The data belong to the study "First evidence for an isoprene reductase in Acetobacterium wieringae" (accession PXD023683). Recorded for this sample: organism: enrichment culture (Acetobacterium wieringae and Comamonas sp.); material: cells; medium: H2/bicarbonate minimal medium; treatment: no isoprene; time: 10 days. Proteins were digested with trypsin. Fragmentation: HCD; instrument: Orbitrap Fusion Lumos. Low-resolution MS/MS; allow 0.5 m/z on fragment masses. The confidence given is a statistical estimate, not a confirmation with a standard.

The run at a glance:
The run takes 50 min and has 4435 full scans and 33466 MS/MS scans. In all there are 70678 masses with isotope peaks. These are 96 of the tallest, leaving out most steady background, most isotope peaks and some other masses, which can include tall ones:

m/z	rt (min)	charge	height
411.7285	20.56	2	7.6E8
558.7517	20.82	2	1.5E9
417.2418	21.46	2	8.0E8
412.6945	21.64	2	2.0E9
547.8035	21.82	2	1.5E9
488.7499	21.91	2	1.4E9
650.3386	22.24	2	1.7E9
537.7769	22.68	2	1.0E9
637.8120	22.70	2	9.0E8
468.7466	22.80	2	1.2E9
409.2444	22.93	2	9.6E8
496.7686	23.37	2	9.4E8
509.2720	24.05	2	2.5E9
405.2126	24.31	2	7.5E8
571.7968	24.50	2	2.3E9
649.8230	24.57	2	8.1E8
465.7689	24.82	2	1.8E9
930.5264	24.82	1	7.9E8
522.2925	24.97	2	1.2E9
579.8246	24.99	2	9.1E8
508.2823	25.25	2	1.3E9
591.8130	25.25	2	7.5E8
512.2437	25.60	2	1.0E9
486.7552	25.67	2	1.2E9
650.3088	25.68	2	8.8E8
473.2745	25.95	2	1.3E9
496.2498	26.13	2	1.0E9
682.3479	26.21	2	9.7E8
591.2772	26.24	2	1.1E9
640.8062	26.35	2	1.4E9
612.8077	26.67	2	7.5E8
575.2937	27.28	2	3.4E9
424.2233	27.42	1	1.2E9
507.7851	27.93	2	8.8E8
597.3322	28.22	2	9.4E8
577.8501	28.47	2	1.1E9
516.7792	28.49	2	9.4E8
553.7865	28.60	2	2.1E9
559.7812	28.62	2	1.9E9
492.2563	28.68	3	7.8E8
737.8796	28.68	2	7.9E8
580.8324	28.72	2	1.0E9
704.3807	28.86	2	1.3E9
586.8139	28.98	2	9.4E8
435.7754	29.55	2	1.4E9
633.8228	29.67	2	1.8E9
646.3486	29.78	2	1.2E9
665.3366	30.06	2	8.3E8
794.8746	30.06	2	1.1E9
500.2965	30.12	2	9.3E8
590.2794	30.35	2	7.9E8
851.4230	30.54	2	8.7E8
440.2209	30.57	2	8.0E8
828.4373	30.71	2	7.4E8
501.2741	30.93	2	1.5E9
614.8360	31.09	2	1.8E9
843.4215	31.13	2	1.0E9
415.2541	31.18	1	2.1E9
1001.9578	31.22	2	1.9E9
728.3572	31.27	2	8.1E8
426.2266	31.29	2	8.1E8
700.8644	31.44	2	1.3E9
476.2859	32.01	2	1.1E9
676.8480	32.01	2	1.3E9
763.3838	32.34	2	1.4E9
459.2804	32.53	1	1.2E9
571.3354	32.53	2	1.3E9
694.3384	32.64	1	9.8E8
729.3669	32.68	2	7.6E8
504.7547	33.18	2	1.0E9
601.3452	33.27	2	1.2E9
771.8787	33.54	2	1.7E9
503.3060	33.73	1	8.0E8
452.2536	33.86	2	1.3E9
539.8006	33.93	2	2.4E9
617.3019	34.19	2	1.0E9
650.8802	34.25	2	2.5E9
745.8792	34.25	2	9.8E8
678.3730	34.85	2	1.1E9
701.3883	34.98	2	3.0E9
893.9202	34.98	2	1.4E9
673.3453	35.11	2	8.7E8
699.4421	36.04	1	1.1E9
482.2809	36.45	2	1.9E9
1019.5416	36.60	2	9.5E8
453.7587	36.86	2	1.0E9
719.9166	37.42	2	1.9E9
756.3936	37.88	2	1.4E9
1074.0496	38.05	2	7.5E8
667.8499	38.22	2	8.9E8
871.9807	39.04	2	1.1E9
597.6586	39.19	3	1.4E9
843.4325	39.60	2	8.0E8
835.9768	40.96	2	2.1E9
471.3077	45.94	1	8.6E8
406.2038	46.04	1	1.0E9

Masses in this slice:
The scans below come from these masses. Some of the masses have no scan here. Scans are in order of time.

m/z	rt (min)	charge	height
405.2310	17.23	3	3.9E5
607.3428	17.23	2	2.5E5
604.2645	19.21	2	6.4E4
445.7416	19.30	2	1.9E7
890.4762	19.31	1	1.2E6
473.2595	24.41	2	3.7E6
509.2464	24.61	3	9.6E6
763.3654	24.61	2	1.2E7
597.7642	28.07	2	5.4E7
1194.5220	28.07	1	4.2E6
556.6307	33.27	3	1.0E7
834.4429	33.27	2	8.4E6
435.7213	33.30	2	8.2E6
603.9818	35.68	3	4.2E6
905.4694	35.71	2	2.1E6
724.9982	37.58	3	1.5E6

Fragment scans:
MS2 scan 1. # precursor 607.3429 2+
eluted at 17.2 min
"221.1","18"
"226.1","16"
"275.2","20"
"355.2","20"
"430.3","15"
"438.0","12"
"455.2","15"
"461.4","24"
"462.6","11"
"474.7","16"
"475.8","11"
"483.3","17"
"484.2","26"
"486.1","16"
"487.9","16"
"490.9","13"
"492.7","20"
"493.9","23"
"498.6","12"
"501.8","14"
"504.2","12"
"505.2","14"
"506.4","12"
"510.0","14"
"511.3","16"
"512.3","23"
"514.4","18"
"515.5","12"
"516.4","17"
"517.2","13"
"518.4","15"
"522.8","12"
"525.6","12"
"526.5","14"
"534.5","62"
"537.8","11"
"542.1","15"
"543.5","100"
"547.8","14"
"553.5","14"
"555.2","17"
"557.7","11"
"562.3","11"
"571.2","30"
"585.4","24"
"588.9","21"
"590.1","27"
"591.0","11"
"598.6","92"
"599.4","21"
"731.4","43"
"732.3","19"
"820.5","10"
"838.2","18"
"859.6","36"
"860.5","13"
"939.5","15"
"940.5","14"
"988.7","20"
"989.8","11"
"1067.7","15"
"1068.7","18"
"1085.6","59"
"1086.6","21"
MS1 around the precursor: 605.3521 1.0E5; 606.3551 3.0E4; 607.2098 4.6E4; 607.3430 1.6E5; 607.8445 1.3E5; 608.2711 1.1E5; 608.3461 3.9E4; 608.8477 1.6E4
Call: KPEKPEETKK
ID confidence: confident
Peaks accounted for:
"221.1","18" (?)
"226.1","16" (b2)
"275.2","20" (y2)
"355.2","20" (b3)
"430.3","15" (y7^2)
"438.0","12" (?)
"455.2","15" (?)
"461.4","24" (?)
"462.6","11" (?)
"474.7","16" (?)
"475.8","11" (?)
"483.3","17" (b4)
"484.2","26" (?)
"486.1","16" (?)
"487.9","16" (?)
"490.9","13" (?)
"492.7","20" (?)
"493.9","23" (?)
"498.6","12" (?)
"501.8","14" (?)
"504.2","12" (?)
"505.2","14" (y4)
"506.4","12" (?)
"510.0","14" (?)
"511.3","16" (?)
"512.3","23" (?)
"514.4","18" (?)
"515.5","12" (?)
"516.4","17" (?)
"517.2","13" (?)
"518.4","15" (?)
"522.8","12" (?)
"525.6","12" (?)
"526.5","14" (?)
"534.5","62" (b9^2 or y9-H2O^2)
"537.8","11" (?)
"542.1","15" (?)
"543.5","100" (y9^2)
"547.8","14" (?)
"553.5","14" (?)
"555.2","17" (?)
"557.7","11" (?)
"562.3","11" (b5-H2O)
"571.2","30" (?)
"585.4","24" (?)
"588.9","21" (?)
"590.1","27" (?)
"591.0","11" (?)
"598.6","92" (precursor-H2O^2)
"599.4","21" (?)
"731.4","43" (y6)
"732.3","19" (y6 M+1)
"820.5","10" (b7-H2O)
"838.2","18" (?)
"859.6","36" (y7)
"860.5","13" (y7 M+1)
"939.5","15" (b8)
"940.5","14" (?)
"988.7","20" (y8)
"989.8","11" (y8 M+1)
"1067.7","15" (b9)
"1068.7","18" (?)
"1085.6","59" (y9)
"1086.6","21" (y9 M+1)

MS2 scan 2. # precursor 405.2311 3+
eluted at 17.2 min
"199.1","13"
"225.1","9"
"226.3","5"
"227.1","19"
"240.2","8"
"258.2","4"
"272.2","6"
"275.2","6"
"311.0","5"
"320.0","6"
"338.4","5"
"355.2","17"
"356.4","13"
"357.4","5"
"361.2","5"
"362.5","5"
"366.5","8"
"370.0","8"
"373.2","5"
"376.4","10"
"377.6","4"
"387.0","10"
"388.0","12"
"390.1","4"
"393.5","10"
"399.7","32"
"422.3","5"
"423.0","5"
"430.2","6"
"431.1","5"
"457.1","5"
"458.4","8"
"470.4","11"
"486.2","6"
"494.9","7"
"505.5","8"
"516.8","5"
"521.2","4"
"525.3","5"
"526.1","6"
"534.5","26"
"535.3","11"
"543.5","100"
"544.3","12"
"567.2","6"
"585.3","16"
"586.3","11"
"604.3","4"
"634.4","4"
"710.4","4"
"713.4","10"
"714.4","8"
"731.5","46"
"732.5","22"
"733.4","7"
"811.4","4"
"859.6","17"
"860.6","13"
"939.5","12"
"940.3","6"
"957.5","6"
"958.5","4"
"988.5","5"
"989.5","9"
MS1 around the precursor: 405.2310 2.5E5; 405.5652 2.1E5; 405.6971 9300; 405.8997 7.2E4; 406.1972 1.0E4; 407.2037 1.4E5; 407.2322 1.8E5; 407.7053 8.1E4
Same neutral mass as scan 1, in a different charge state and at about the same time. The peaks in common include scan 1's b8, y2, y4, y6, y7 and y9^2.
Call: KPEKPEETKK
ID confidence: confident
Peaks accounted for:
"199.1","13" (?)
"225.1","9" (?)
"226.3","5" (?)
"227.1","19" (?)
"240.2","8" (?)
"258.2","4" (?)
"272.2","6" (?)
"275.2","6" (y2)
"311.0","5" (?)
"320.0","6" (?)
"338.4","5" (?)
"355.2","17" (b3 or b6^2)
"356.4","13" (?)
"357.4","5" (?)
"361.2","5" (?)
"362.5","5" (?)
"366.5","8" (y6^2)
"370.0","8" (?)
"373.2","5" (?)
"376.4","10" (y3)
"377.6","4" (?)
"387.0","10" (?)
"388.0","12" (?)
"390.1","4" (?)
"393.5","10" (?)
"399.7","32" (precursor-H2O^3)
"422.3","5" (?)
"423.0","5" (?)
"430.2","6" (?)
"431.1","5" (?)
"457.1","5" (?)
"458.4","8" (?)
"470.4","11" (b8^2)
"486.2","6" (?)
"494.9","7" (y8^2)
"505.5","8" (y4)
"516.8","5" (?)
"521.2","4" (?)
"525.3","5" (?)
"526.1","6" (?)
"534.5","26" (b9^2 or y9-H2O^2)
"535.3","11" (?)
"543.5","100" (y9^2)
"544.3","12" (?)
"567.2","6" (?)
"585.3","16" (?)
"586.3","11" (?)
"604.3","4" (?)
"634.4","4" (y5)
"710.4","4" (?)
"713.4","10" (?)
"714.4","8" (?)
"731.5","46" (y6)
"732.5","22" (y6 M+1)
"733.4","7" (?)
"811.4","4" (?)
"859.6","17" (y7)
"860.6","13" (?)
"939.5","12" (b8)
"940.3","6" (b8 M+1)
"957.5","6" (?)
"958.5","4" (?)
"988.5","5" (?)
"989.5","9" (?)

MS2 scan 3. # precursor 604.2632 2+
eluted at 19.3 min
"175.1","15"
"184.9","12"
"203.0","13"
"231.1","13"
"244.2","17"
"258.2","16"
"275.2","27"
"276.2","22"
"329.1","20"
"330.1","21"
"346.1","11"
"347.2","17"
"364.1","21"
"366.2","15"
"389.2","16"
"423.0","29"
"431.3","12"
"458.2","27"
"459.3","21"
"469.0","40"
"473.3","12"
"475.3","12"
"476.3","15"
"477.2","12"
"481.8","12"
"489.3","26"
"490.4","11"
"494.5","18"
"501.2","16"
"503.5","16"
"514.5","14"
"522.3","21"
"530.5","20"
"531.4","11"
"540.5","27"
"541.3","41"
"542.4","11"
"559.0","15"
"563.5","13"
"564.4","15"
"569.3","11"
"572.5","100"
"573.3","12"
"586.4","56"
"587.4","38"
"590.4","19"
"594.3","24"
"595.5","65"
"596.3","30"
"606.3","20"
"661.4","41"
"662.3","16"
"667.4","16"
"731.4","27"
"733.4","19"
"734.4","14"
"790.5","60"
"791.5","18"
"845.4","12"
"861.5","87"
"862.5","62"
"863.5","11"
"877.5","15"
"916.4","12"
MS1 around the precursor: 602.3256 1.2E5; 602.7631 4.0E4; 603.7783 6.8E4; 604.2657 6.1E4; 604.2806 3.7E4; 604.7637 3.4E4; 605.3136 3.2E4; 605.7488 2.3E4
Call: M[+15.9949]SEIHGM[+15.9949]SQR
ID confidence: fairly confident
Peaks accounted for:
"175.1","15" (y1)
"184.9","12" (?)
"203.0","13" (?)
"231.1","13" (?)
"244.2","17" (?)
"258.2","16" (?)
"275.2","27" (?)
"276.2","22" (?)
"329.1","20" (?)
"330.1","21" (?)
"346.1","11" (b3-H2O)
"347.2","17" (?)
"364.1","21" (b3)
"366.2","15" (y6^2)
"389.2","16" (?)
"423.0","29" (y7^2)
"431.3","12" (?)
"458.2","27" (?)
"459.3","21" (?)
"469.0","40" (?)
"473.3","12" (?)
"475.3","12" (?)
"476.3","15" (?)
"477.2","12" (?)
"481.8","12" (?)
"489.3","26" (?)
"490.4","11" (?)
"494.5","18" (?)
"501.2","16" (?)
"503.5","16" (?)
"514.5","14" (?)
"522.3","21" (?)
"530.5","20" (?)
"531.4","11" (?)
"540.5","27" (?)
"541.3","41" (?)
"542.4","11" (?)
"559.0","15" (?)
"563.5","13" (?)
"564.4","15" (?)
"569.3","11" (?)
"572.5","100" (?)
"573.3","12" (?)
"586.4","56" (?)
"587.4","38" (?)
"590.4","19" (?)
"594.3","24" (y5)
"595.5","65" (precursor-H2O^2)
"596.3","30" (?)
"606.3","20" (?)
"661.4","41" (?)
"662.3","16" (?)
"667.4","16" (?)
"731.4","27" (y6)
"733.4","19" (?)
"734.4","14" (?)
"790.5","60" (?)
"791.5","18" (?)
"845.4","12" (?)
"861.5","87" (?)
"862.5","62" (?)
"863.5","11" (?)
"877.5","15" (?)
"916.4","12" (?)

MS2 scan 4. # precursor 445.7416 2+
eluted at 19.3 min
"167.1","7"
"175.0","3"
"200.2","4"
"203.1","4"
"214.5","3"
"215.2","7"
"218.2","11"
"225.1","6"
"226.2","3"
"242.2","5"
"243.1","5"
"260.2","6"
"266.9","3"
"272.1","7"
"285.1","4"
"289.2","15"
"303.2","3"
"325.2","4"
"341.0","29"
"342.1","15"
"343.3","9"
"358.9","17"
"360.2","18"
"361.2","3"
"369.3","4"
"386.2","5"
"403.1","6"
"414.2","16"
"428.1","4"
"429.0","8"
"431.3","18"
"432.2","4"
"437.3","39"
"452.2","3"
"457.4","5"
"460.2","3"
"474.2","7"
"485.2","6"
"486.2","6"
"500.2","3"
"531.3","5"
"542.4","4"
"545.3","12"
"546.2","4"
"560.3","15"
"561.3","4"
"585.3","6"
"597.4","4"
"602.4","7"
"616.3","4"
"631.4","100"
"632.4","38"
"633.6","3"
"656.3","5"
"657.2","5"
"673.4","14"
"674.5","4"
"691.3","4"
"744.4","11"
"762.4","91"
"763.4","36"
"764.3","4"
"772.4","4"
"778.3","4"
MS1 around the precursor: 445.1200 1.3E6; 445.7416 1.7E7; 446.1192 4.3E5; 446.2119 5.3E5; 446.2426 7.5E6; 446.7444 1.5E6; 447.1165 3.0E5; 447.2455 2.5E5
Call: KMAEAAAAK
ID confidence: confident
Peaks accounted for:
"167.1","7" (?)
"175.0","3" (?)
"200.2","4" (?)
"203.1","4" (?)
"214.5","3" (?)
"215.2","7" (?)
"218.2","11" (y2)
"225.1","6" (?)
"226.2","3" (?)
"242.2","5" (b2-H2O)
"243.1","5" (?)
"260.2","6" (b2)
"266.9","3" (?)
"272.1","7" (?)
"285.1","4" (?)
"289.2","15" (y3)
"303.2","3" (a3)
"325.2","4" (?)
"341.0","29" (?)
"342.1","15" (?)
"343.3","9" (?)
"358.9","17" (?)
"360.2","18" (y4)
"361.2","3" (y4 M+1)
"369.3","4" (?)
"386.2","5" (?)
"403.1","6" (?)
"414.2","16" (y5-NH3)
"428.1","4" (?)
"429.0","8" (?)
"431.3","18" (y5)
"432.2","4" (?)
"437.3","39" (?)
"452.2","3" (?)
"457.4","5" (?)
"460.2","3" (b4)
"474.2","7" (?)
"485.2","6" (?)
"486.2","6" (?)
"500.2","3" (?)
"531.3","5" (b5)
"542.4","4" (y6-H2O)
"545.3","12" (?)
"546.2","4" (?)
"560.3","15" (y6)
"561.3","4" (y6 M+1)
"585.3","6" (b6-NH3)
"597.4","4" (?)
"602.4","7" (b6)
"616.3","4" (?)
"631.4","100" (y7)
"632.4","38" (y7 M+1)
"633.6","3" (?)
"656.3","5" (b7-NH3)
"657.2","5" (?)
"673.4","14" (b7)
"674.5","4" (b7 M+1)
"691.3","4" (?)
"744.4","11" (b8)
"762.4","91" (y8)
"763.4","36" (y8 M+1)
"764.3","4" (?)
"772.4","4" (?)
"778.3","4" (?)

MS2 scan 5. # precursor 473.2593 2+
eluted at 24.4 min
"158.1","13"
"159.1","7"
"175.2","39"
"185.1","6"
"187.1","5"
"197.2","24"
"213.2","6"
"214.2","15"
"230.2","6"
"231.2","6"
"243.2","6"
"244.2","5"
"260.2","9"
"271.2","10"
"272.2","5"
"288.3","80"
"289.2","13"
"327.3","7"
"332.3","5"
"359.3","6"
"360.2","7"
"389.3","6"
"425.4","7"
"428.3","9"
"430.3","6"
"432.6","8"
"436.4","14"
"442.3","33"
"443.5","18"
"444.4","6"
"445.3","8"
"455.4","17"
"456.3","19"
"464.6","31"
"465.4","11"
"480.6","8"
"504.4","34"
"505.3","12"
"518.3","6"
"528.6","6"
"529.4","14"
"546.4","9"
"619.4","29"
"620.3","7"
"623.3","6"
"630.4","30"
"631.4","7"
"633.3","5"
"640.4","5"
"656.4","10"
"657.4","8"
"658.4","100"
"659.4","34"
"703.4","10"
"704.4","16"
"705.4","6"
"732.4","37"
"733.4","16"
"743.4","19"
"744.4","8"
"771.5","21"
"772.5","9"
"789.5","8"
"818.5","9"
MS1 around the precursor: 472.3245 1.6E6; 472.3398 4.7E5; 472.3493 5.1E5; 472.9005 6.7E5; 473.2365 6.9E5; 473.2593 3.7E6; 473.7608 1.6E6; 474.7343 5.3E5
Call: GRLDSELR
ID confidence: fairly confident
Peaks accounted for:
"158.1","13" (y1-NH3)
"159.1","7" (?)
"175.2","39" (y1)
"185.1","6" (?)
"187.1","5" (?)
"197.2","24" (b2-NH3)
"213.2","6" (?)
"214.2","15" (b2)
"230.2","6" (?)
"231.2","6" (?)
"243.2","6" (?)
"244.2","5" (?)
"260.2","9" (?)
"271.2","10" (y2-NH3)
"272.2","5" (?)
"288.3","80" (y2)
"289.2","13" (?)
"327.3","7" (b3)
"332.3","5" (?)
"359.3","6" (?)
"360.2","7" (?)
"389.3","6" (?)
"425.4","7" (b4-NH3)
"428.3","9" (?)
"430.3","6" (?)
"432.6","8" (?)
"436.4","14" (?)
"442.3","33" (b4)
"443.5","18" (?)
"444.4","6" (?)
"445.3","8" (?)
"455.4","17" (?)
"456.3","19" (?)
"464.6","31" (precursor-H2O^2)
"465.4","11" (?)
"480.6","8" (?)
"504.4","34" (y4)
"505.3","12" (y4 M+1)
"518.3","6" (?)
"528.6","6" (?)
"529.4","14" (b5)
"546.4","9" (?)
"619.4","29" (y5)
"620.3","7" (y5 M+1)
"623.3","6" (?)
"630.4","30" (?)
"631.4","7" (?)
"633.3","5" (?)
"640.4","5" (b6-H2O)
"656.4","10" (?)
"657.4","8" (?)
"658.4","100" (b6)
"659.4","34" (b6 M+1)
"703.4","10" (?)
"704.4","16" (?)
"705.4","6" (?)
"732.4","37" (y6)
"733.4","16" (y6 M+1)
"743.4","19" (a7)
"744.4","8" (?)
"771.5","21" (b7)
"772.5","9" (b7 M+1)
"789.5","8" (?)
"818.5","9" (?)

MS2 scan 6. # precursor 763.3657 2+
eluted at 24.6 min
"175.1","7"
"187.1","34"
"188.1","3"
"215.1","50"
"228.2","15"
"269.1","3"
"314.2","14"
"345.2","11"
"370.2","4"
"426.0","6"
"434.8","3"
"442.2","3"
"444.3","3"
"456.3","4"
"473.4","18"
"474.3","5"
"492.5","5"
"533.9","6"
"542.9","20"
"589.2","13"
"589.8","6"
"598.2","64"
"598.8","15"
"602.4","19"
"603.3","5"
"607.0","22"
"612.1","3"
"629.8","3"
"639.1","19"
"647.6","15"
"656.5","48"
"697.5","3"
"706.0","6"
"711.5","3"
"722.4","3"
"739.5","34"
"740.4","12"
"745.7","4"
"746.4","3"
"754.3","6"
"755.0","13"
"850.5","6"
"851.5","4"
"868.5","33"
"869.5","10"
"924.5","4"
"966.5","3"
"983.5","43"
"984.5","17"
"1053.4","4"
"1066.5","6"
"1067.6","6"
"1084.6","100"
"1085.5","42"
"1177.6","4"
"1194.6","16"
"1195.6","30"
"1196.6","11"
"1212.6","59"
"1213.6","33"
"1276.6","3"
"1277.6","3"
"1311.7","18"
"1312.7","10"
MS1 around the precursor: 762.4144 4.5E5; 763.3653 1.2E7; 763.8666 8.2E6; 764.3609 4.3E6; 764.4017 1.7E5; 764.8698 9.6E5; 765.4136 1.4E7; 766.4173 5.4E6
Call: DVVQTDEHEQGLR
ID confidence: confident
Peaks accounted for:
"175.1","7" (y1)
"187.1","34" (a2)
"188.1","3" (?)
"215.1","50" (b2)
"228.2","15" (?)
"269.1","3" (?)
"314.2","14" (b3)
"345.2","11" (y3)
"370.2","4" (y6^2)
"426.0","6" (?)
"434.8","3" (y7^2)
"442.2","3" (b4)
"444.3","3" (?)
"456.3","4" (y4-NH3)
"473.4","18" (y4)
"474.3","5" (y4 M+1)
"492.5","5" (y8^2)
"533.9","6" (?)
"542.9","20" (y9^2)
"589.2","13" (?)
"589.8","6" (?)
"598.2","64" (?)
"598.8","15" (?)
"602.4","19" (y5)
"603.3","5" (y5 M+1)
"607.0","22" (y10^2)
"612.1","3" (?)
"629.8","3" (?)
"639.1","19" (?)
"647.6","15" (y11-H2O^2)
"656.5","48" (y11^2)
"697.5","3" (?)
"706.0","6" (y12^2)
"711.5","3" (?)
"722.4","3" (y6-NH3)
"739.5","34" (y6)
"740.4","12" (y6 M+1)
"745.7","4" (?)
"746.4","3" (?)
"754.3","6" (?)
"755.0","13" (?)
"850.5","6" (y7-H2O)
"851.5","4" (?)
"868.5","33" (y7)
"869.5","10" (y7 M+1)
"924.5","4" (b8)
"966.5","3" (y8-NH3)
"983.5","43" (y8)
"984.5","17" (y8 M+1)
"1053.4","4" (b9)
"1066.5","6" (y9-H2O)
"1067.6","6" (?)
"1084.6","100" (y9)
"1085.5","42" (y9 M+1)
"1177.6","4" (?)
"1194.6","16" (y10-H2O)
"1195.6","30" (y10-NH3)
"1196.6","11" (y10-NH3 M+1)
"1212.6","59" (y10)
"1213.6","33" (y10 M+1)
"1276.6","3" (?)
"1277.6","3" (?)
"1311.7","18" (y11)
"1312.7","10" (y11 M+1)

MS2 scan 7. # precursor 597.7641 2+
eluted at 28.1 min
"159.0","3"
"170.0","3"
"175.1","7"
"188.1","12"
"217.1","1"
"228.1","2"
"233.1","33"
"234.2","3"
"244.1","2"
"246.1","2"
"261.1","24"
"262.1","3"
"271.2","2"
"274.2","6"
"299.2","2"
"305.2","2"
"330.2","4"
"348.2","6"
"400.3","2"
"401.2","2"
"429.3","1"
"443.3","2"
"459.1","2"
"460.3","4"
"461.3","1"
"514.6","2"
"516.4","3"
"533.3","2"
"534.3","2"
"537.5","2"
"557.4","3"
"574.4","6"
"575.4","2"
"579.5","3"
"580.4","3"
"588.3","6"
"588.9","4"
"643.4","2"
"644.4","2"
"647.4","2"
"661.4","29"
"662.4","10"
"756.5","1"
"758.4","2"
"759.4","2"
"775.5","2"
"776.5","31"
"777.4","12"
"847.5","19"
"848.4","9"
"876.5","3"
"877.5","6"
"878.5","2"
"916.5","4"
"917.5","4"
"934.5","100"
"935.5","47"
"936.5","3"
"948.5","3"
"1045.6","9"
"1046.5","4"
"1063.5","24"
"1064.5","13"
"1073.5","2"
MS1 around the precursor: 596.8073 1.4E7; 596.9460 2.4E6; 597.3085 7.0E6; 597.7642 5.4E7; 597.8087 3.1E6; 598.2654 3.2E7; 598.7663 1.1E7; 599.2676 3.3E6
Call: MESADSNWVR
ID confidence: confident
Peaks accounted for:
"159.0","3" (Imm-W)
"170.0","3" (?)
"175.1","7" (y1)
"188.1","12" (?)
"217.1","1" (?)
"228.1","2" (?)
"233.1","33" (a2)
"234.2","3" (?)
"244.1","2" (?)
"246.1","2" (?)
"261.1","24" (b2)
"262.1","3" (?)
"271.2","2" (?)
"274.2","6" (y2)
"299.2","2" (?)
"305.2","2" (?)
"330.2","4" (b3-H2O)
"348.2","6" (b3)
"400.3","2" (?)
"401.2","2" (?)
"429.3","1" (?)
"443.3","2" (?)
"459.1","2" (?)
"460.3","4" (y3)
"461.3","1" (y3 M+1)
"514.6","2" (?)
"516.4","3" (?)
"533.3","2" (?)
"534.3","2" (?)
"537.5","2" (?)
"557.4","3" (y4-NH3)
"574.4","6" (y4)
"575.4","2" (y4 M+1)
"579.5","3" (?)
"580.4","3" (?)
"588.3","6" (?)
"588.9","4" (precursor-H2O^2)
"643.4","2" (?)
"644.4","2" (?)
"647.4","2" (?)
"661.4","29" (y5)
"662.4","10" (y5 M+1)
"756.5","1" (?)
"758.4","2" (y6-H2O)
"759.4","2" (?)
"775.5","2" (?)
"776.5","31" (y6)
"777.4","12" (y6 M+1)
"847.5","19" (y7)
"848.4","9" (y7 M+1)
"876.5","3" (?)
"877.5","6" (?)
"878.5","2" (?)
"916.5","4" (y8-H2O)
"917.5","4" (?)
"934.5","100" (y8)
"935.5","47" (y8 M+1)
"936.5","3" (?)
"948.5","3" (?)
"1045.6","9" (y9-H2O)
"1046.5","4" (?)
"1063.5","24" (y9)
"1064.5","13" (y9 M+1)
"1073.5","2" (?)

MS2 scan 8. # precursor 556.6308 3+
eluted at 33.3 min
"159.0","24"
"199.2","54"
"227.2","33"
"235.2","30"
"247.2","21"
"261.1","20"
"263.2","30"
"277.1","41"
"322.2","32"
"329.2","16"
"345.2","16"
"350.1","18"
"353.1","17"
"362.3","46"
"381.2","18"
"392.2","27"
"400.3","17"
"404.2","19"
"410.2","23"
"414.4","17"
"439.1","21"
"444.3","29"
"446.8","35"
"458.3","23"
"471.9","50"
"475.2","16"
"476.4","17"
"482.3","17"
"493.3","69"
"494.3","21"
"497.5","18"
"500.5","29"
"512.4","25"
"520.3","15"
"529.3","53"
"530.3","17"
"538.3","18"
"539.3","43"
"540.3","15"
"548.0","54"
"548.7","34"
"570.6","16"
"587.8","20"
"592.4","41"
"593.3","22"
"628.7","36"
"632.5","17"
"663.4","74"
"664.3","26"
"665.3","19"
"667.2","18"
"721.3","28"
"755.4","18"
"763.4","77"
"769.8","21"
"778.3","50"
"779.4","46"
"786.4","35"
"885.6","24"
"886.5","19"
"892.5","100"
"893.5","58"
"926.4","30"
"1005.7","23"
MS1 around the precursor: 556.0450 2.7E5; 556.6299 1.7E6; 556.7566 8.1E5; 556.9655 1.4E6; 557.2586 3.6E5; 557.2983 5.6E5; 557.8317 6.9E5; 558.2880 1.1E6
Call: ILADHDLNIAVMTNK
ID confidence: confident
Peaks accounted for:
"159.0","24" (?)
"199.2","54" (a2)
"227.2","33" (b2)
"235.2","30" (?)
"247.2","21" (y4^2)
"261.1","20" (y2)
"263.2","30" (?)
"277.1","41" (?)
"322.2","32" (?)
"329.2","16" (?)
"345.2","16" (y3-NH3)
"350.1","18" (?)
"353.1","17" (?)
"362.3","46" (y3)
"381.2","18" (?)
"392.2","27" (?)
"400.3","17" (?)
"404.2","19" (?)
"410.2","23" (?)
"414.4","17" (?)
"439.1","21" (?)
"444.3","29" (?)
"446.8","35" (b8^2)
"458.3","23" (?)
"471.9","50" (?)
"475.2","16" (?)
"476.4","17" (?)
"482.3","17" (?)
"493.3","69" (y4)
"494.3","21" (y4 M+1)
"497.5","18" (?)
"500.5","29" (?)
"512.4","25" (?)
"520.3","15" (?)
"529.3","53" (?)
"530.3","17" (?)
"538.3","18" (?)
"539.3","43" (?)
"540.3","15" (?)
"548.0","54" (?)
"548.7","34" (?)
"570.6","16" (?)
"587.8","20" (?)
"592.4","41" (y5)
"593.3","22" (?)
"628.7","36" (y11^2)
"632.5","17" (?)
"663.4","74" (y6)
"664.3","26" (y6 M+1)
"665.3","19" (?)
"667.2","18" (?)
"721.3","28" (y13^2)
"755.4","18" (?)
"763.4","77" (?)
"769.8","21" (?)
"778.3","50" (y14^2)
"779.4","46" (?)
"786.4","35" (?)
"885.6","24" (?)
"886.5","19" (?)
"892.5","100" (b8)
"893.5","58" (b8 M+1)
"926.4","30" (?)
"1005.7","23" (b9)

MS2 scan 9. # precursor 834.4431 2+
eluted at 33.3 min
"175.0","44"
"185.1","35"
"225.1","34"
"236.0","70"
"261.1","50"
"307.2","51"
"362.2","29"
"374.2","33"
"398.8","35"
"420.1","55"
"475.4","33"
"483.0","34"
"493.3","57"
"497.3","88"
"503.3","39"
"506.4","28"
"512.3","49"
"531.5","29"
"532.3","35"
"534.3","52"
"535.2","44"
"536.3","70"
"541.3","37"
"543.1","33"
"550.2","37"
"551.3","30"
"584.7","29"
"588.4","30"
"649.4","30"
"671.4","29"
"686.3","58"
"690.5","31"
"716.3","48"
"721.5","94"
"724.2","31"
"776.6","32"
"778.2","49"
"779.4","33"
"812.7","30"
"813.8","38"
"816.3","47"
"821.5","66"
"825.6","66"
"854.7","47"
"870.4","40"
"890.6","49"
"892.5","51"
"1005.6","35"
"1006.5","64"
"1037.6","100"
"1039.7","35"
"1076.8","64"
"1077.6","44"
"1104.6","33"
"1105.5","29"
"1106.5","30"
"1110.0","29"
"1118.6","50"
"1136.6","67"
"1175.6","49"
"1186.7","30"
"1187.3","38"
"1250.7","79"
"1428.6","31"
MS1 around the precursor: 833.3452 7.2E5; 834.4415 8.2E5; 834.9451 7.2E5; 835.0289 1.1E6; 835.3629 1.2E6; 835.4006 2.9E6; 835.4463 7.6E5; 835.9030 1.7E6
The same neutral mass as scan 8, in a different charge state and at about the same time. Recurring here: that scan's b8, b9, y2, y3, y4 and y13^2.
Call: ILADHDLNIAVMTNK
ID confidence: confident
Peaks accounted for:
"175.0","44" (?)
"185.1","35" (?)
"225.1","34" (?)
"236.0","70" (?)
"261.1","50" (y2)
"307.2","51" (?)
"362.2","29" (y3)
"374.2","33" (?)
"398.8","35" (?)
"420.1","55" (?)
"475.4","33" (?)
"483.0","34" (?)
"493.3","57" (y4)
"497.3","88" (?)
"503.3","39" (?)
"506.4","28" (?)
"512.3","49" (?)
"531.5","29" (?)
"532.3","35" (b5-H2O)
"534.3","52" (?)
"535.2","44" (?)
"536.3","70" (?)
"541.3","37" (?)
"543.1","33" (?)
"550.2","37" (b5)
"551.3","30" (?)
"584.7","29" (?)
"588.4","30" (?)
"649.4","30" (?)
"671.4","29" (?)
"686.3","58" (?)
"690.5","31" (?)
"716.3","48" (?)
"721.5","94" (y13^2)
"724.2","31" (?)
"776.6","32" (y7)
"778.2","49" (y14^2 or b7)
"779.4","33" (?)
"812.7","30" (?)
"813.8","38" (?)
"816.3","47" (?)
"821.5","66" (?)
"825.6","66" (precursor-H2O^2)
"854.7","47" (?)
"870.4","40" (?)
"890.6","49" (y8)
"892.5","51" (b8)
"1005.6","35" (b9)
"1006.5","64" (?)
"1037.6","100" (?)
"1039.7","35" (?)
"1076.8","64" (?)
"1077.6","44" (?)
"1104.6","33" (?)
"1105.5","29" (?)
"1106.5","30" (?)
"1110.0","29" (?)
"1118.6","50" (y10)
"1136.6","67" (?)
"1175.6","49" (b11)
"1186.7","30" (?)
"1187.3","38" (?)
"1250.7","79" (?)
"1428.6","31" (?)

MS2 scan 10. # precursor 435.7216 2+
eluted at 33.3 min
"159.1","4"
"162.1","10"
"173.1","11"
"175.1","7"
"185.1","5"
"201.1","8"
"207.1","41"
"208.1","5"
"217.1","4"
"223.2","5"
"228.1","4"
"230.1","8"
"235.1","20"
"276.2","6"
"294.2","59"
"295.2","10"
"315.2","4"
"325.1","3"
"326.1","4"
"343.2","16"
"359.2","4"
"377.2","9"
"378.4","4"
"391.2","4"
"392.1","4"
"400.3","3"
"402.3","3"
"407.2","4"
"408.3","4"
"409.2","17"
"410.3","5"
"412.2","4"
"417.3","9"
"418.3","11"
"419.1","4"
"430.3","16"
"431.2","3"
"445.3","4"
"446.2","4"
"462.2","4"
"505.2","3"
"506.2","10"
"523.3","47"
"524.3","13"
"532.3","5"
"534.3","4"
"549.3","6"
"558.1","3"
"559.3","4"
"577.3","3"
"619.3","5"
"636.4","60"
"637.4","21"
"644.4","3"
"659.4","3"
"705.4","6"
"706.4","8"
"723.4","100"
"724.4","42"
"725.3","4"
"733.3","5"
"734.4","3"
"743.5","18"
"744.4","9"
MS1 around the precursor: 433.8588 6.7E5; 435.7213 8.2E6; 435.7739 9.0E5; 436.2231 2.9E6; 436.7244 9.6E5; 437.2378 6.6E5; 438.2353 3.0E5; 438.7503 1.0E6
Call: FSINDFK
ID confidence: confident
Peaks accounted for:
"159.1","4" (?)
"162.1","10" (?)
"173.1","11" (?)
"175.1","7" (?)
"185.1","5" (?)
"201.1","8" (?)
"207.1","41" (a2)
"208.1","5" (?)
"217.1","4" (b2-H2O)
"223.2","5" (?)
"228.1","4" (?)
"230.1","8" (?)
"235.1","20" (b2)
"276.2","6" (y2-H2O)
"294.2","59" (y2)
"295.2","10" (?)
"315.2","4" (?)
"325.1","3" (?)
"326.1","4" (?)
"343.2","16" (?)
"359.2","4" (?)
"377.2","9" (?)
"378.4","4" (?)
"391.2","4" (y3-H2O)
"392.1","4" (?)
"400.3","3" (?)
"402.3","3" (?)
"407.2","4" (?)
"408.3","4" (?)
"409.2","17" (y3)
"410.3","5" (y3 M+1)
"412.2","4" (?)
"417.3","9" (?)
"418.3","11" (?)
"419.1","4" (?)
"430.3","16" (?)
"431.2","3" (?)
"445.3","4" (b4-NH3)
"446.2","4" (?)
"462.2","4" (b4)
"505.2","3" (y4-H2O)
"506.2","10" (y4-NH3)
"523.3","47" (y4)
"524.3","13" (y4 M+1)
"532.3","5" (?)
"534.3","4" (?)
"549.3","6" (a5)
"558.1","3" (?)
"559.3","4" (b5-H2O)
"577.3","3" (b5)
"619.3","5" (?)
"636.4","60" (y5)
"637.4","21" (y5 M+1)
"644.4","3" (?)
"659.4","3" (?)
"705.4","6" (y6-H2O)
"706.4","8" (?)
"723.4","100" (y6)
"724.4","42" (?)
"725.3","4" (?)
"733.3","5" (?)
"734.4","3" (?)
"743.5","18" (?)
"744.4","9" (?)

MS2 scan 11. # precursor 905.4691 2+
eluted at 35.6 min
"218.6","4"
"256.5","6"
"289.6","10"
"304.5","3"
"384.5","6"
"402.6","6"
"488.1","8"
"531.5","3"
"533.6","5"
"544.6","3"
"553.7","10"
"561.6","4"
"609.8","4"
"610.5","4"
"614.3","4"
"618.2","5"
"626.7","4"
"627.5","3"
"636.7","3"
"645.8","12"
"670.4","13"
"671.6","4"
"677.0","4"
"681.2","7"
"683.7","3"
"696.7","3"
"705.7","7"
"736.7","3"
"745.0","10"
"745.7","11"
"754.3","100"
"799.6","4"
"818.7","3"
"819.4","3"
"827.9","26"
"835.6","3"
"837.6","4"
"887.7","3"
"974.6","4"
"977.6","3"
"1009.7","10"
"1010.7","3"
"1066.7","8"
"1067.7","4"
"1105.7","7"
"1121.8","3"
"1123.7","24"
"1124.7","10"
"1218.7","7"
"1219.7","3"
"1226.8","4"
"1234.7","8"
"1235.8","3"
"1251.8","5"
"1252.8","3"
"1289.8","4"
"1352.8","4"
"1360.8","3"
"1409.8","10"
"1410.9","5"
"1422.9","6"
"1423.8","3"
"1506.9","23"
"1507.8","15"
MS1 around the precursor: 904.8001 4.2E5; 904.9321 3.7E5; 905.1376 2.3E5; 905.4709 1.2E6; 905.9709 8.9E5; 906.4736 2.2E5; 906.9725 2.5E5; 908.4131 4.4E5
Call: GVFPGTQGGPLEHMIAAK
ID confidence: confident
Peaks accounted for:
"218.6","4" (?)
"256.5","6" (?)
"289.6","10" (?)
"304.5","3" (?)
"384.5","6" (?)
"402.6","6" (?)
"488.1","8" (?)
"531.5","3" (a6)
"533.6","5" (?)
"544.6","3" (?)
"553.7","10" (y11-H2O^2)
"561.6","4" (?)
"609.8","4" (?)
"610.5","4" (?)
"614.3","4" (?)
"618.2","5" (?)
"626.7","4" (?)
"627.5","3" (?)
"636.7","3" (?)
"645.8","12" (?)
"670.4","13" (b7-NH3 or y6)
"671.6","4" (?)
"677.0","4" (y13^2)
"681.2","7" (?)
"683.7","3" (?)
"696.7","3" (?)
"705.7","7" (?)
"736.7","3" (?)
"745.0","10" (y15-H2O^2)
"745.7","11" (?)
"754.3","100" (y15^2)
"799.6","4" (y7)
"818.7","3" (?)
"819.4","3" (?)
"827.9","26" (y16^2)
"835.6","3" (?)
"837.6","4" (?)
"887.7","3" (?)
"974.6","4" (?)
"977.6","3" (?)
"1009.7","10" (y9)
"1010.7","3" (y9 M+1)
"1066.7","8" (y10)
"1067.7","4" (y10 M+1)
"1105.7","7" (y11-H2O)
"1121.8","3" (?)
"1123.7","24" (y11)
"1124.7","10" (y11 M+1)
"1218.7","7" (?)
"1219.7","3" (?)
"1226.8","4" (?)
"1234.7","8" (y12-NH3)
"1235.8","3" (y12-NH3 M+1)
"1251.8","5" (y12)
"1252.8","3" (y12 M+1)
"1289.8","4" (?)
"1352.8","4" (y13)
"1360.8","3" (?)
"1409.8","10" (y14)
"1410.9","5" (y14 M+1)
"1422.9","6" (?)
"1423.8","3" (?)
"1506.9","23" (y15)
"1507.8","15" (y15 M+1)

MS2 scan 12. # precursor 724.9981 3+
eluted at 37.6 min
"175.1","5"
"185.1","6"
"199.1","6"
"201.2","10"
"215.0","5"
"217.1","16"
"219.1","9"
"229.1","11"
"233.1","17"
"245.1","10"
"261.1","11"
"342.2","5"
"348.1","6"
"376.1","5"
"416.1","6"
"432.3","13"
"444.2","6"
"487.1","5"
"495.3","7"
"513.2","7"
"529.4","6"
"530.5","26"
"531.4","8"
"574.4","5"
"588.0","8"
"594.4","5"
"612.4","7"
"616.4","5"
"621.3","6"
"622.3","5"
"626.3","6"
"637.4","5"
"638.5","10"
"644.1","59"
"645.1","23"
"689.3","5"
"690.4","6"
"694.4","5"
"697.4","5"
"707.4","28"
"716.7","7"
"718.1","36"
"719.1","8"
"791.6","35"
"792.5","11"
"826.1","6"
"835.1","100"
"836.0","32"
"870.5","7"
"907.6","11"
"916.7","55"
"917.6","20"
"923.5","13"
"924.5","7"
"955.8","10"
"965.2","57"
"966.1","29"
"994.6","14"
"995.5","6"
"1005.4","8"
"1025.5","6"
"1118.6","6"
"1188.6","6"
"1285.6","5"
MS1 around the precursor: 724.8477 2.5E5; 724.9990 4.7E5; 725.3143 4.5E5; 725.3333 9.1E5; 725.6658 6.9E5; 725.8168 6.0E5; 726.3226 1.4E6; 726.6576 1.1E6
Call: DEPYSFFLDSGRDPDSLGR
ID confidence: confident
Peaks accounted for:
"175.1","5" (y1)
"185.1","6" (?)
"199.1","6" (?)
"201.2","10" (?)
"215.0","5" (?)
"217.1","16" (a2)
"219.1","9" (?)
"229.1","11" (?)
"233.1","17" (?)
"245.1","10" (b2)
"261.1","11" (?)
"342.2","5" (b3)
"348.1","6" (?)
"376.1","5" (?)
"416.1","6" (?)
"432.3","13" (y4)
"444.2","6" (?)
"487.1","5" (?)
"495.3","7" (?)
"513.2","7" (?)
"529.4","6" (y5-H2O)
"530.5","26" (y10^2)
"531.4","8" (?)
"574.4","5" (b5-H2O)
"588.0","8" (y11^2)
"594.4","5" (?)
"612.4","7" (?)
"616.4","5" (?)
"621.3","6" (?)
"622.3","5" (?)
"626.3","6" (y6-H2O)
"637.4","5" (?)
"638.5","10" (?)
"644.1","59" (?)
"645.1","23" (?)
"689.3","5" (?)
"690.4","6" (?)
"694.4","5" (?)
"697.4","5" (?)
"707.4","28" (?)
"716.7","7" (?)
"718.1","36" (y13^2)
"719.1","8" (?)
"791.6","35" (y14^2)
"792.5","11" (?)
"826.1","6" (?)
"835.1","100" (y15^2)
"836.0","32" (?)
"870.5","7" (?)
"907.6","11" (y16-H2O^2)
"916.7","55" (y16^2)
"917.6","20" (?)
"923.5","13" (?)
"924.5","7" (?)
"955.8","10" (?)
"965.2","57" (y17^2)
"966.1","29" (?)
"994.6","14" (?)
"995.5","6" (?)
"1005.4","8" (?)
"1025.5","6" (?)
"1118.6","6" (?)
"1188.6","6" (?)
"1285.6","5" (?)

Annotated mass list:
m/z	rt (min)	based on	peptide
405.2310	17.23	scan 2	KPEKPEETKK
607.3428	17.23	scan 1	KPEKPEETKK
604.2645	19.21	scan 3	M[+15.9949]SEIHGM[+15.9949]SQR
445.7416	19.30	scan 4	KMAEAAAAK
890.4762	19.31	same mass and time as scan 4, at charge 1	KMAEAAAAK
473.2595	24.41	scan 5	GRLDSELR
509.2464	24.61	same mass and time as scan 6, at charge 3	DVVQTDEHEQGLR
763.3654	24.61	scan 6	DVVQTDEHEQGLR
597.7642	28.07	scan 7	MESADSNWVR
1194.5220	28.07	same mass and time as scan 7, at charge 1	MESADSNWVR
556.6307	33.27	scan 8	ILADHDLNIAVMTNK
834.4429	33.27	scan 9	ILADHDLNIAVMTNK
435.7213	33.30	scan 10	FSINDFK
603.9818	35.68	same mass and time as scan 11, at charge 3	GVFPGTQGGPLEHMIAAK
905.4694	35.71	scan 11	GVFPGTQGGPLEHMIAAK
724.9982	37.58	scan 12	DEPYSFFLDSGRDPDSLGR